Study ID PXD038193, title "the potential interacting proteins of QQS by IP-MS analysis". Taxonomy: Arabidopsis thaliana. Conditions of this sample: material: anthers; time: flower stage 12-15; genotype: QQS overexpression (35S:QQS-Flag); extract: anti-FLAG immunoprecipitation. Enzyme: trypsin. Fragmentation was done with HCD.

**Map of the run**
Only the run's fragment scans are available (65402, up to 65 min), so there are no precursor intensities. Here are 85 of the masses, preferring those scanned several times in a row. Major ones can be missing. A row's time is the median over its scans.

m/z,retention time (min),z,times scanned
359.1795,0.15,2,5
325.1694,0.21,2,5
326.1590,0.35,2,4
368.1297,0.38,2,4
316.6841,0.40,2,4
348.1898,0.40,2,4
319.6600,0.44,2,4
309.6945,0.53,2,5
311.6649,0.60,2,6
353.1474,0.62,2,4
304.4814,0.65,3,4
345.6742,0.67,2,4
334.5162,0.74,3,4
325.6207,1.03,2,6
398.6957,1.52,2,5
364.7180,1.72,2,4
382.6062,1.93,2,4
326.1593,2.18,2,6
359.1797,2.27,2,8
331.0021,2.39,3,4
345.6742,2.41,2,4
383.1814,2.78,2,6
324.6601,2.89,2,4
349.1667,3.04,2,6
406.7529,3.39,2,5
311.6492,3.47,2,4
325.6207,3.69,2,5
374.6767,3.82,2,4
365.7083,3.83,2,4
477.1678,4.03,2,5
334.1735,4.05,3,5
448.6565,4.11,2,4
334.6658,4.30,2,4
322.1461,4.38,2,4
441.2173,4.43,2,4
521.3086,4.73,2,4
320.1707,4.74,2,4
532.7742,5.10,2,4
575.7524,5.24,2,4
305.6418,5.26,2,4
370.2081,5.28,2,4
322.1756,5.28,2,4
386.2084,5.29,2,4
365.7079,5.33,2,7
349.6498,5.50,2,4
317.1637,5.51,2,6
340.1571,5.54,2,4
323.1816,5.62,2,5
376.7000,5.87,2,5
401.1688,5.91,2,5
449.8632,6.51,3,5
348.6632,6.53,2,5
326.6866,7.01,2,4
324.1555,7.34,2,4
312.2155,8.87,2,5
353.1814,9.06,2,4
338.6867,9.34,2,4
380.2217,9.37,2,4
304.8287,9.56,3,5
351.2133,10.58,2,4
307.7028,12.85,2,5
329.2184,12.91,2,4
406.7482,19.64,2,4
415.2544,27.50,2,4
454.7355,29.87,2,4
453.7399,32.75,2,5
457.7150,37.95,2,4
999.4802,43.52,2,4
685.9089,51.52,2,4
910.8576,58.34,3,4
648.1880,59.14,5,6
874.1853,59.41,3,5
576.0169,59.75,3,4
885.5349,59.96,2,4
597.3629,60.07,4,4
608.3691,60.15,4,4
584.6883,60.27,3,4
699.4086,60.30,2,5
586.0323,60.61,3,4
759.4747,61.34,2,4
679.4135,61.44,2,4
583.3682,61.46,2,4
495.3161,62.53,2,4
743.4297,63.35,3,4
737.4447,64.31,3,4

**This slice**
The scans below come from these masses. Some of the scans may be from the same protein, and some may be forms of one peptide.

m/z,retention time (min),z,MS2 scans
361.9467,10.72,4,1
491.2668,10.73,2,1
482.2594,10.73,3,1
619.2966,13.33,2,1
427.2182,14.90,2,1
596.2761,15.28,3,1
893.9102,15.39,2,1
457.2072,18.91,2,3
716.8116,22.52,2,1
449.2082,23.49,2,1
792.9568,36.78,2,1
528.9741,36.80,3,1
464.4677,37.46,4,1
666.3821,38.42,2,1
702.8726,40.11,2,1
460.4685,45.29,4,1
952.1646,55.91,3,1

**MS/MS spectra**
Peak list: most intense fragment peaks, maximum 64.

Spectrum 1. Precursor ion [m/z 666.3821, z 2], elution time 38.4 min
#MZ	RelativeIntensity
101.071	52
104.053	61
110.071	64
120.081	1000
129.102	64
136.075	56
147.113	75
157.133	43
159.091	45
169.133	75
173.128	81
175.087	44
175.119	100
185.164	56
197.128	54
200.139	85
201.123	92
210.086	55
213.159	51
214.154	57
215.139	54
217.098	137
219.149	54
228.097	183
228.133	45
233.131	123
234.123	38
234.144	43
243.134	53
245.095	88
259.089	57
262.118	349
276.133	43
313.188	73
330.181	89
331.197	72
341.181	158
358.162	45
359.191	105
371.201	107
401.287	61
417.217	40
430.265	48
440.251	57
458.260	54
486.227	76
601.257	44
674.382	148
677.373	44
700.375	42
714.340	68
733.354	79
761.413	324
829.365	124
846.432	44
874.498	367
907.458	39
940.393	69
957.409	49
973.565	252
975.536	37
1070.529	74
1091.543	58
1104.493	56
ID: ASSIVISGTDIIR [99%]
Peak assignments: [(175.119, "y1"), (401.287, "y3"), (674.382, "y6"), (761.413, "y7"), (874.498, "y8"), (973.565, "y9"), (359.191, "b4"), (458.260, "b5"), (228.097, "b3-18"), (341.181, "b4-18"), (440.251, "b5-18"), (331.197, "a4"), (430.265, "a5")]

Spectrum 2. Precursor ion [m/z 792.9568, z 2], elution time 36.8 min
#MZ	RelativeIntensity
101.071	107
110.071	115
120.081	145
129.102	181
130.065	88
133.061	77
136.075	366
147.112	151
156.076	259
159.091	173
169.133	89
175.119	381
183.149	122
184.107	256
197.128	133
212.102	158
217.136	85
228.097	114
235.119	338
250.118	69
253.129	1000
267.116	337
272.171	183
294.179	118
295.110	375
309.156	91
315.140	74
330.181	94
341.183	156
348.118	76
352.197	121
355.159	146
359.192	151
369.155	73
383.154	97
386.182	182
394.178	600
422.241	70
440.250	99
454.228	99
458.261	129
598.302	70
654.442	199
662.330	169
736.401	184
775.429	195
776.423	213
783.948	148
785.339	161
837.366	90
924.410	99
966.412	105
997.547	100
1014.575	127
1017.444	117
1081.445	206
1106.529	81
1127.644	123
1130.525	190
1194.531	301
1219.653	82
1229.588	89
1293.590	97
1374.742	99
Relative to scan 1, this peptide measures about 253.15 Da heavier. Recurring here: that scan's b4, b5 and y1. Shifted by that mass: scan 1's y3 to 654.442 (y5 here), y7 to 1014.575 (y9 here), y8 to 1127.644 (y10 here).
ID: ASSIVISGTDIIRPR [90%]
Peak assignments: [(175.119, "y1"), (272.171, "y2"), (654.442, "y5"), (1014.575, "y9"), (1127.644, "y10"), (359.192, "b4"), (458.261, "b5"), (997.547, "y9-17"), (228.097, "b3-18"), (341.183, "b4-18"), (440.250, "b5-18"), (783.948, "parent-18^2")]

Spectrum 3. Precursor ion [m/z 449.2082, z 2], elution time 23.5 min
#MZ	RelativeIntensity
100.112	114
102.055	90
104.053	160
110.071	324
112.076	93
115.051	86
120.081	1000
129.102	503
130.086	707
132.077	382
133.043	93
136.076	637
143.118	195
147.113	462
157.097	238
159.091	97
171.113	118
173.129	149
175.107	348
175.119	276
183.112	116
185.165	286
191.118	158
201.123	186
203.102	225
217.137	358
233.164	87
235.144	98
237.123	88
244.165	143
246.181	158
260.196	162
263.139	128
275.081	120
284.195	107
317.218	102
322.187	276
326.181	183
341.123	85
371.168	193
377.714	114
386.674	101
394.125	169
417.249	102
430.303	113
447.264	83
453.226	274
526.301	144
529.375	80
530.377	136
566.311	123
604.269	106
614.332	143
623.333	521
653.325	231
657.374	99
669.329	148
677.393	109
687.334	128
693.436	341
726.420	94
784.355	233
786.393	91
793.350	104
ID: NC(cam)GLMFR [98%]
Peak assignments: [(175.119, "y1"), (322.187, "y2"), (453.226, "y3"), (566.311, "y4"), (623.333, "y5"), (275.081, "b2"), (104.053, "imm(M)"), (120.081, "imm(F)"), (133.043, "imm(C(cam))")]

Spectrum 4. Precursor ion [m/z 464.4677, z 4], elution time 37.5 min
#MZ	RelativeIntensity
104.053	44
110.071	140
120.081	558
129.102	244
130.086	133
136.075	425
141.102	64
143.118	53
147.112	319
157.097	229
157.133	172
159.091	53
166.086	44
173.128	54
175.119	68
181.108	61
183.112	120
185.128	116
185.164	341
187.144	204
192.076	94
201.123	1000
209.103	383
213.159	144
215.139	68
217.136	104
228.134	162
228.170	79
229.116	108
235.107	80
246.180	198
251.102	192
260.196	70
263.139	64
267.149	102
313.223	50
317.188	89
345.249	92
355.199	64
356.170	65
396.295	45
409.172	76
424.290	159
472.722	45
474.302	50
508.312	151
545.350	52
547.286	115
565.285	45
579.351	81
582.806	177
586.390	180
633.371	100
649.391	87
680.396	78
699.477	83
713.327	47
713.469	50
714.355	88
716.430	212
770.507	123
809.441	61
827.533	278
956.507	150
ID: VIGDYTDFFASM(ox)HHAK [30%]; else other [70%]
Peak assignments: [(147.112, "y1"), (472.722, "y8^2"), (213.159, "b2"), (129.102, "y1-18"), (130.086, "y1-17"), (201.123, "y2-17"), (185.164, "a2"), (104.053, "imm(M)"), (110.071, "imm(H)"), (120.081, "imm(F)"), (136.075, "imm(Y)")]

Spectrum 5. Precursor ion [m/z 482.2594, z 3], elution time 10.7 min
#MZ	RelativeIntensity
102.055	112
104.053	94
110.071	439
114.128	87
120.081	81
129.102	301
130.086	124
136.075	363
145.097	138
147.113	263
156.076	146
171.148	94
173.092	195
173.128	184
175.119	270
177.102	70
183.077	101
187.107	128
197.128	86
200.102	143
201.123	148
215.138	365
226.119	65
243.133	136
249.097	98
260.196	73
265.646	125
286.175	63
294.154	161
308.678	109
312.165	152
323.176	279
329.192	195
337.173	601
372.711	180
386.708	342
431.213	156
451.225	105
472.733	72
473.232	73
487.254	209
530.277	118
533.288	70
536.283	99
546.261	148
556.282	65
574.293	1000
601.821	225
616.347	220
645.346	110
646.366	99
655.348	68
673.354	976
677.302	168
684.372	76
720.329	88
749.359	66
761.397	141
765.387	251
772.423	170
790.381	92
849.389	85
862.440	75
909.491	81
ID: LEHGVHVVSGTPGR [99%]
Peak assignments: [(175.119, "y1"), (329.192, "y3"), (487.254, "y5"), (574.293, "y6"), (909.491, "y9"), (533.288, "y11^2"), (601.821, "y12^2"), (243.133, "b2"), (536.283, "b5"), (337.173, "b6^2"), (386.708, "b7^2"), (312.165, "y3-17"), (556.282, "y6-18"), (655.348, "y7-18"), (215.138, "a2"), (187.107, "VS internal"), (286.175, "VVS internal"), (294.154, "HGV internal"), (431.213, "HGVH internal"), (102.055, "imm(E)"), (110.071, "imm(H)")]

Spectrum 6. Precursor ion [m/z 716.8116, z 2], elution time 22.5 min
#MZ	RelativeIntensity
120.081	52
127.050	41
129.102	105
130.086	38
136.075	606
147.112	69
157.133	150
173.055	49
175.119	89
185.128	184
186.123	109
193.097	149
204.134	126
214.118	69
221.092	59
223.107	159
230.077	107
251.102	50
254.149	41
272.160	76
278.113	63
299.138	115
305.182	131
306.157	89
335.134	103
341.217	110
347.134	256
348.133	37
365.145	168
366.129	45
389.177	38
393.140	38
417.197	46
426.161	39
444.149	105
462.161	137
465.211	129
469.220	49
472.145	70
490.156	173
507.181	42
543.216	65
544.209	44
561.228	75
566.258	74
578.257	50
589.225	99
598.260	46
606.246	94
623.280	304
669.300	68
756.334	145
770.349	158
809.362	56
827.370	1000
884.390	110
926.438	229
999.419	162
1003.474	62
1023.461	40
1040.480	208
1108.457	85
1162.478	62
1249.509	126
ID: GDGYNVGFGTC(cam)TGK [99%]
Peak assignments: [(147.112, "y1"), (204.134, "y2"), (305.182, "y3"), (465.211, "y4"), (566.258, "y5"), (623.280, "y6"), (770.349, "y7"), (827.370, "y8"), (926.438, "y9"), (1040.480, "y10"), (173.055, "b2"), (230.077, "b3"), (393.140, "b4"), (507.181, "b5"), (606.246, "b6"), (129.102, "y1-18"), (130.086, "y1-17"), (186.123, "y2-18"), (809.362, "y8-18"), (1023.461, "y10-17"), (490.156, "b5-17"), (589.225, "b6-17"), (365.145, "a4"), (578.257, "a6"), (193.097, "GY-28 internal"), (214.118, "NV internal"), (221.092, "GY internal"), (278.113, "YN internal"), (335.134, "GYN internal"), (120.081, "imm(F)"), (136.075, "imm(Y)")]

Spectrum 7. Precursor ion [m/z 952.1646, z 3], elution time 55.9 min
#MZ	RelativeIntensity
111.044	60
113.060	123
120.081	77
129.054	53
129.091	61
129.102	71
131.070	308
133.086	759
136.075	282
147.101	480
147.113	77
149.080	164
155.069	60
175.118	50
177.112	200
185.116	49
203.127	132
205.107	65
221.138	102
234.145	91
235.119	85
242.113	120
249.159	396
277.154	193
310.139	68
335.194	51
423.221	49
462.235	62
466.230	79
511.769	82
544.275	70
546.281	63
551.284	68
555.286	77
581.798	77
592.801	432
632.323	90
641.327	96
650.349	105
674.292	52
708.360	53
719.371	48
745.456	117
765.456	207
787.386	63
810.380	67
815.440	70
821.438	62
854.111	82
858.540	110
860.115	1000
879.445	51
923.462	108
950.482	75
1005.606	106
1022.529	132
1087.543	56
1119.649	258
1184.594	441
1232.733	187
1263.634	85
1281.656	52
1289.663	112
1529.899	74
ID: YLPPDLQVC(cam)LVSATLPHEILEMTSK [45%]; else YLPPDIQVC(cam)LVSATLPHEILEMTSK [45%]
Mass alone cannot separate the I and L versions.
Peak assignments, taking the likeliest candidate: [(147.113, "y1"), (234.145, "y2"), (335.194, "y3"), (466.230, "y4"), (708.360, "y6"), (821.438, "y7"), (950.482, "y8"), (1087.543, "y9"), (544.275, "y9^2"), (1184.594, "y10"), (592.801, "y10^2"), (1289.663, "y23^2"), (860.115, "y23^3"), (277.154, "b2"), (129.102, "y1-18"), (1281.656, "b11-17"), (249.159, "a2"), (310.139, "PPD internal"), (423.221, "LPPD internal"), (551.284, "PPDLQ internal"), (650.349, "PPDLQV internal"), (719.371, "PHEILE internal"), (136.075, "imm(Y)")]

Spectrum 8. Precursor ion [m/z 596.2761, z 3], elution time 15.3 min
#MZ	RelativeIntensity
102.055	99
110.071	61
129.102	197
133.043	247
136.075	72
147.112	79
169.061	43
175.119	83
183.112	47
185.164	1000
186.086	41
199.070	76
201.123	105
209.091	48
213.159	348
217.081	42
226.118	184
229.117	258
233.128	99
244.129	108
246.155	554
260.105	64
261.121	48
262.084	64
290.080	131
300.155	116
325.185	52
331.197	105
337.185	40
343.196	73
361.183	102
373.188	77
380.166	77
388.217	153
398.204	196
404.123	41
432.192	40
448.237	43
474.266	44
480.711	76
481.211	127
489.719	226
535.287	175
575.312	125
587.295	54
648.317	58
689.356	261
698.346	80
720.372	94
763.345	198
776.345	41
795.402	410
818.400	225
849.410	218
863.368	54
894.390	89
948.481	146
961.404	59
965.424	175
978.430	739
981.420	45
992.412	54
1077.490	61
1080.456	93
ID: GQGHPQGNSEPYFGPSK [99%]
Peak assignments: [(147.112, "y1"), (331.197, "y3"), (388.217, "y4"), (535.287, "y5"), (698.346, "y6"), (795.402, "y7"), (398.204, "y7^2"), (186.086, "b2"), (380.166, "b4"), (776.345, "b8"), (863.368, "b9"), (432.192, "b9^2"), (992.412, "b10"), (129.102, "y1-18"), (169.061, "b2-17"), (102.055, "imm(E)"), (110.071, "imm(H)"), (136.075, "imm(Y)")]
Probable co-eluting peptide: IVC(cam)ENTLDAR (2+), giving y1 175.119, b2 213.159, y2 246.155, y3 361.183, b3 373.188, y4 474.266, y5 575.312, y6 689.356, y7 818.400, y8 978.430, y9 1077.490

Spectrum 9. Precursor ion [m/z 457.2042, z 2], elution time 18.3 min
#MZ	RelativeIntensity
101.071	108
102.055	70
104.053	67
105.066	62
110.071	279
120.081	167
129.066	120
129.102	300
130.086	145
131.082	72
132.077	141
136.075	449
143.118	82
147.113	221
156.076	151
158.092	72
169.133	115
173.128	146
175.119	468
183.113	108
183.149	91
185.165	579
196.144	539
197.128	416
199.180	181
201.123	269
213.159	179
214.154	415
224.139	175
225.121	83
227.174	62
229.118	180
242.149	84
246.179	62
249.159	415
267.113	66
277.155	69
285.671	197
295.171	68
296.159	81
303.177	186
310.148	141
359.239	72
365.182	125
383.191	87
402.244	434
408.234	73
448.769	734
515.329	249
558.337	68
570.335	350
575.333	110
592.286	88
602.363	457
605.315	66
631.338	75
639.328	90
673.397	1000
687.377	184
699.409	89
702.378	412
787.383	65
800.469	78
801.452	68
ID: NC(cam)GLM(ox)FR [90%]
Peak assignments: [(175.119, "y1"), (639.328, "y5"), (158.092, "y1-17"), (575.333, "y5-64"), (104.053, "imm(M)"), (120.081, "imm(F)")]
Probable co-eluting peptide: QIASLVQR (2+), giving b2 242.149, y2 303.177, y3 402.244, y4 515.329, y5 602.363, y6 673.397

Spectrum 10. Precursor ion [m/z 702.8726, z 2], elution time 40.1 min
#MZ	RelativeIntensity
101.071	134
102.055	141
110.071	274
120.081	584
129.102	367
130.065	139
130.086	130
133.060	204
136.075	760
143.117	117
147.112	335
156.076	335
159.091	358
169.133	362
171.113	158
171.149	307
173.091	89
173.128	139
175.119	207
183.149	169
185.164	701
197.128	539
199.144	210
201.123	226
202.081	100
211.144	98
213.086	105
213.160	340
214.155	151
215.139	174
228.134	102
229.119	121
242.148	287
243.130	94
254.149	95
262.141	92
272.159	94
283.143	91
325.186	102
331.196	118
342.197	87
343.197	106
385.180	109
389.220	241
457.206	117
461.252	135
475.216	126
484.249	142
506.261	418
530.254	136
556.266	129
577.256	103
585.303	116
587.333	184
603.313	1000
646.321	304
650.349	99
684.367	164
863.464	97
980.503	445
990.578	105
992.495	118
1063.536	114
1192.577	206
ID: LVEAENVQDFIK [99%]
Peak assignments: [(147.112, "y1"), (650.349, "y5"), (863.464, "y7"), (992.495, "y8"), (1063.536, "y9"), (1192.577, "y10"), (646.321, "y11^2"), (213.160, "b2"), (342.197, "b3"), (129.102, "y1-18"), (130.086, "y1-17"), (185.164, "a2"), (101.071, "imm(Q)"), (102.055, "imm(E)"), (120.081, "imm(F)")]

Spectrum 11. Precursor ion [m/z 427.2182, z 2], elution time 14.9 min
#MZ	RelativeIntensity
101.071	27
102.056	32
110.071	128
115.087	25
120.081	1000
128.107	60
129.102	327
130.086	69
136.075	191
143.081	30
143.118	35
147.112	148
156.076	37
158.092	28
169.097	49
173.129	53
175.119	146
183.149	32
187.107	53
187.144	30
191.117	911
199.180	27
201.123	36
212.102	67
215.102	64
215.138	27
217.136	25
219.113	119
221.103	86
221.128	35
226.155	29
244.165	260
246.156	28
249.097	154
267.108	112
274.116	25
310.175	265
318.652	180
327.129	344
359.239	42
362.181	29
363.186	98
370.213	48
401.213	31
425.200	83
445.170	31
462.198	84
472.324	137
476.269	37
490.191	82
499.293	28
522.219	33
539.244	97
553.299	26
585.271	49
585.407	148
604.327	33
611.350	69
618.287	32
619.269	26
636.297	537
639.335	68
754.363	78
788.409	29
ID: VDYLSEK [45%]; else VDYISEK [45%]
Mass alone cannot separate the I and L versions.
Peak assignments, taking the likeliest candidate: [(147.112, "y1"), (363.186, "y3"), (476.269, "y4"), (639.335, "y5"), (754.363, "y6"), (215.102, "b2"), (129.102, "y1-18"), (130.086, "y1-17"), (187.107, "a2"), (102.056, "imm(E)"), (136.075, "imm(Y)")]

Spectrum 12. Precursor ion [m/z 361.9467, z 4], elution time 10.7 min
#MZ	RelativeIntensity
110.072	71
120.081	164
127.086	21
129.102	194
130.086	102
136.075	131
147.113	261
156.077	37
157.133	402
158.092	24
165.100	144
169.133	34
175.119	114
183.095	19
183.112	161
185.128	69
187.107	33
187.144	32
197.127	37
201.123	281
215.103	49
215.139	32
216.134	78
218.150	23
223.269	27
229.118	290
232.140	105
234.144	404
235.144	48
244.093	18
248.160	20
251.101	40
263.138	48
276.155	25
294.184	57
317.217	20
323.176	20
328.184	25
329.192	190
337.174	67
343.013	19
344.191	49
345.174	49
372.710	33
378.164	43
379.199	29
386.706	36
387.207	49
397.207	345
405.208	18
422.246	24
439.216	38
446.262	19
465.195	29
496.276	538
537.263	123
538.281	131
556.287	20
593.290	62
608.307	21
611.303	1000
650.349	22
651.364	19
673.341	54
The same neutral mass as scan 5, at another charge and at about the same time. Recurring here: that scan's b6^2, b7^2, y1 and y3.
ID: LEHGVHVVSGTPGR [90%]
Peak assignments: [(175.119, "y1"), (232.140, "y2"), (329.192, "y3"), (165.100, "y3^2"), (673.341, "b6"), (337.174, "b6^2"), (386.706, "b7^2"), (158.092, "y1-17"), (556.287, "y6-18"), (215.139, "a2"), (345.174, "VSGT internal"), (110.072, "imm(H)")]

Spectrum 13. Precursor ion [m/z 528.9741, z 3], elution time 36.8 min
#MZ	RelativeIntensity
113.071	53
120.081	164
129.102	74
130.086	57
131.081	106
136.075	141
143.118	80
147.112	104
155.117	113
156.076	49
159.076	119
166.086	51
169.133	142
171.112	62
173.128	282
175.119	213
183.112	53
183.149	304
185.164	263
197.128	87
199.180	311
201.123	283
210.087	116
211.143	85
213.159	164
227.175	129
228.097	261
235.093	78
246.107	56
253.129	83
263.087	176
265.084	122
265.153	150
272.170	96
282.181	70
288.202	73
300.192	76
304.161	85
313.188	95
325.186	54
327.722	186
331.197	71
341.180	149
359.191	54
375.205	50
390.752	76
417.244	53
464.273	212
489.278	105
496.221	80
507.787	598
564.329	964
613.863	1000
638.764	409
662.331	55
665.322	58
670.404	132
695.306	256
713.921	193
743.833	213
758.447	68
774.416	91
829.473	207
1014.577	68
Same neutral mass as scan 2, in a different charge state and at about the same time. Recurring here: scan 2's b4, y1 and y2.
ID: ASSIVISGTDIIRPR [99%]
Peak assignments: [(175.119, "y1"), (272.170, "y2"), (327.722, "y5^2"), (464.273, "y8^2"), (507.787, "y9^2"), (564.329, "y10^2"), (613.863, "y11^2"), (670.404, "y12^2"), (713.921, "y13^2"), (159.076, "b2"), (246.107, "b3"), (359.191, "b4"), (228.097, "b3-18"), (341.180, "b4-18"), (131.081, "a2"), (331.197, "a4"), (173.128, "SI-28 internal"), (183.112, "SI-18 internal"), (185.164, "IV-28 internal"), (199.180, "II-28 internal"), (201.123, "SI internal"), (213.159, "IV internal"), (227.175, "II internal"), (282.181, "SIV-18 internal"), (300.192, "SIV internal")]

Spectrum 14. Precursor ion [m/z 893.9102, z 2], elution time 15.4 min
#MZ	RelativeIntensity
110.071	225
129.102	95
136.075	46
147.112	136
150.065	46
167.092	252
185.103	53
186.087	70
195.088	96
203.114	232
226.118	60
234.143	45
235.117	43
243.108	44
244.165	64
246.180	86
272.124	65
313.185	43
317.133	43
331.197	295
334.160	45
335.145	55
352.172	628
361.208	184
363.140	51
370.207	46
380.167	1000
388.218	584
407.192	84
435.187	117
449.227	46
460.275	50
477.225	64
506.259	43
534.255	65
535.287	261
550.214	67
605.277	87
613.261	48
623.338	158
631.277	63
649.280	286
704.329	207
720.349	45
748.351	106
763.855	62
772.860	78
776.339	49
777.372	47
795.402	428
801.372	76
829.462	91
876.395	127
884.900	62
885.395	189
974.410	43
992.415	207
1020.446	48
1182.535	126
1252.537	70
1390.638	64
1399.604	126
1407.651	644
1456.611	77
Same neutral mass as scan 8, in a different charge state and at about the same time. The peaks in common include scan 8's b4, b8, b10, y1, y3, y4, y5 and y7.
ID: GQGHPQGNSEPYFGPSK [99%]
Peak assignments: [(147.112, "y1"), (234.143, "y2"), (331.197, "y3"), (388.218, "y4"), (535.287, "y5"), (795.402, "y7"), (1182.535, "y11"), (1407.651, "y13"), (704.329, "y13^2"), (772.860, "y14^2"), (801.372, "y15^2"), (186.087, "b2"), (243.108, "b3"), (380.167, "b4"), (477.225, "b5"), (605.277, "b6"), (776.339, "b8"), (992.415, "b10"), (1252.537, "b12"), (1399.604, "b13"), (1456.611, "b14"), (129.102, "y1-18"), (313.185, "y3-18"), (370.207, "y4-18"), (1390.638, "y13-17"), (763.855, "y14-18^2"), (363.140, "b4-17"), (974.410, "b10-18"), (352.172, "a4"), (449.227, "a5"), (748.351, "a8"), (884.900, "parent-18^2"), (885.395, "parent-17^2"), (167.092, "GH-28 internal"), (195.088, "GH internal"), (226.118, "PQ internal"), (235.117, "HP internal"), (613.261, "PQGNSE internal"), (110.071, "imm(H)"), (136.075, "imm(Y)")]

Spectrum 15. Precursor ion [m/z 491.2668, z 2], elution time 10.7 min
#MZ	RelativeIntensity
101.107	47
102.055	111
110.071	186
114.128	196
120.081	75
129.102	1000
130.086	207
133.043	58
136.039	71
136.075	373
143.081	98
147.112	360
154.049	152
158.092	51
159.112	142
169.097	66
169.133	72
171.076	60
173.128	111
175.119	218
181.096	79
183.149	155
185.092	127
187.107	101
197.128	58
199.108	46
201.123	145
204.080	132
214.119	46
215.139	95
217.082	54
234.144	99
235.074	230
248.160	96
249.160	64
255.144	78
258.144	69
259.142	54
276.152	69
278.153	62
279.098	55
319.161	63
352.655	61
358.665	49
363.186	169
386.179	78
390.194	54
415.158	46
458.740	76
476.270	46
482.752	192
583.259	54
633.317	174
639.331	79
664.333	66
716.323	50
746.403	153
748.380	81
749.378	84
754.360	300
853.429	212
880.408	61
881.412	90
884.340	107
ID: KVDYLSEK [50%]; else KVDYISEK [50%]
Mass alone cannot separate the I and L versions.
Peak assignments, taking the likeliest candidate: [(147.112, "y1"), (276.152, "y2"), (363.186, "y3"), (476.270, "y4"), (639.331, "y5"), (754.360, "y6"), (853.429, "y7"), (129.102, "y1-18"), (130.086, "y1-17"), (258.144, "y2-18"), (101.107, "a1"), (482.752, "parent-17^2"), (102.055, "imm(E)"), (136.075, "imm(Y)")]

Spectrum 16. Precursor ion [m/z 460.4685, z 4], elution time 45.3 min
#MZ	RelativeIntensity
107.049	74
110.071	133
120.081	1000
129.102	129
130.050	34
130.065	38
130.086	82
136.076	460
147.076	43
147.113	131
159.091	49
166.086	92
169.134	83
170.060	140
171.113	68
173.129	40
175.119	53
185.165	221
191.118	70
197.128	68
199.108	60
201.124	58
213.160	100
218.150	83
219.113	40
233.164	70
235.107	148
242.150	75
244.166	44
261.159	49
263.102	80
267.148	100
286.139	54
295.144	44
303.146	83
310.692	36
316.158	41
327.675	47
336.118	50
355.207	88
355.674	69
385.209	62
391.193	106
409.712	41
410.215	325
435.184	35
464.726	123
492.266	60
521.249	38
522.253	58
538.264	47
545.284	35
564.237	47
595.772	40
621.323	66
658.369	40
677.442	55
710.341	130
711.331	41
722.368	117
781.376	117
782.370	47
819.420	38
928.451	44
ID: VIGDYTDFFASMHHAK [99%]
Peak assignments: [(147.113, "y1"), (218.150, "y2"), (355.207, "y3"), (492.266, "y4"), (710.341, "y6"), (355.674, "y6^2"), (781.376, "y7"), (391.193, "y7^2"), (928.451, "y8"), (464.726, "y8^2"), (538.264, "y9^2"), (595.772, "y10^2"), (213.160, "b2"), (385.209, "b4"), (129.102, "y1-18"), (130.086, "y1-17"), (201.124, "y2-17"), (185.165, "a2"), (171.113, "IG internal"), (191.118, "FA-28 internal"), (219.113, "FA internal"), (235.107, "DF-28 internal"), (263.102, "DF internal"), (267.148, "FF-28 internal"), (286.139, "IGD internal"), (295.144, "FF internal"), (336.118, "GDY internal"), (110.071, "imm(H)"), (120.081, "imm(F)"), (136.076, "imm(Y)")]

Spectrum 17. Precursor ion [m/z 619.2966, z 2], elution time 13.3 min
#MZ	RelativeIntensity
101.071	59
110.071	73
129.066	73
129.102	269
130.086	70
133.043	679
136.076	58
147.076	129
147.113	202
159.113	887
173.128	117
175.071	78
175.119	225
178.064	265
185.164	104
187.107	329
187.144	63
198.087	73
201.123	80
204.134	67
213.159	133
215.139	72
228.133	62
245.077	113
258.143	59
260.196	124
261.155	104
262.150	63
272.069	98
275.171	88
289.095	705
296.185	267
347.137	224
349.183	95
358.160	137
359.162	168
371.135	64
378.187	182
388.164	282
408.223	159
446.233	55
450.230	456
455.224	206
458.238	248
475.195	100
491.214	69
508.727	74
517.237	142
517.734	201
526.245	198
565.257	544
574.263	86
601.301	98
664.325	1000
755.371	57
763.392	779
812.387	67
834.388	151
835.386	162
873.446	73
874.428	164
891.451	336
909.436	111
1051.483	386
ID: SVC(cam)QVVDTSSR [99%]
Peak assignments: [(175.119, "y1"), (262.150, "y2"), (349.183, "y3"), (450.230, "y4"), (565.257, "y5"), (664.325, "y6"), (763.392, "y7"), (891.451, "y8"), (446.233, "y8^2"), (1051.483, "y9"), (526.245, "y9^2"), (187.107, "b2"), (347.137, "b3"), (475.195, "b4"), (574.263, "b5"), (873.446, "y8-18"), (874.428, "y8-17"), (517.237, "y9-18^2"), (517.734, "y9-17^2"), (159.113, "a2"), (147.076, "SS-28 internal"), (175.071, "SS internal"), (228.133, "QV internal"), (289.095, "C(cam)Q internal"), (388.164, "VC(cam)Q internal"), (101.071, "imm(Q)"), (133.043, "imm(C(cam))")]

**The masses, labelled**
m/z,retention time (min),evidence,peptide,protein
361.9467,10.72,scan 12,LEHGVHVVSGTPGR,EIF4A3
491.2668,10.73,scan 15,KVDYLSEK (I or L uncertain),EIF4A3
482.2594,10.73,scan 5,LEHGVHVVSGTPGR,EIF4A3
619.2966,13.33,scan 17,SVC(cam)QVVDTSSR,EIF4A3
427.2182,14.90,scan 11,VDYLSEK (I or L uncertain),EIF4A3
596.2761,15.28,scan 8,GQGHPQGNSEPYFGPSK,FAH
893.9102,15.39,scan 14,GQGHPQGNSEPYFGPSK,FAH
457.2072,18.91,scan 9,NC(cam)GLM(ox)FR,FAH
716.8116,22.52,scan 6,GDGYNVGFGTC(cam)TGK,FAH
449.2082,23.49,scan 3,NC(cam)GLMFR,FAH
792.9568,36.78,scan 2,ASSIVISGTDIIRPR,FAH
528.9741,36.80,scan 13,ASSIVISGTDIIRPR,FAH
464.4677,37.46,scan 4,VIGDYTDFFASM(ox)HHAK (only a guess),"FAH, if the peptide is right"
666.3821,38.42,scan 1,ASSIVISGTDIIR,FAH
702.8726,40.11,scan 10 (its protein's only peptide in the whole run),LVEAENVQDFIK,Mitochondrial import inner membrane translocase subunit TIM50 (Q9LRQ0) (rests on one peptide)
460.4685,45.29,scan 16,VIGDYTDFFASMHHAK,FAH
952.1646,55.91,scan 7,YLPPDLQVC(cam)LVSATLPHEILEMTSK (I or L uncertain),EIF4A3

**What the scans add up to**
- Scans 1, 2, 3, 6, 8, 9, 13, 14 and 16: 6 peptides of Fumarylacetoacetase (FAH, Q8RW90). These scans cover residues 125-147, 168-199 and 402-415 of its 421 residues. Scan 4 may belong here too.
- Scans 5, 7, 11, 12, 15 and 17: 5 peptides of Eukaryotic initiation factor 4A-III homolog (EIF4A3, Q94A52). These scans cover residues 92-102, 150-163, 204-228 and 286-293 of its 408 residues.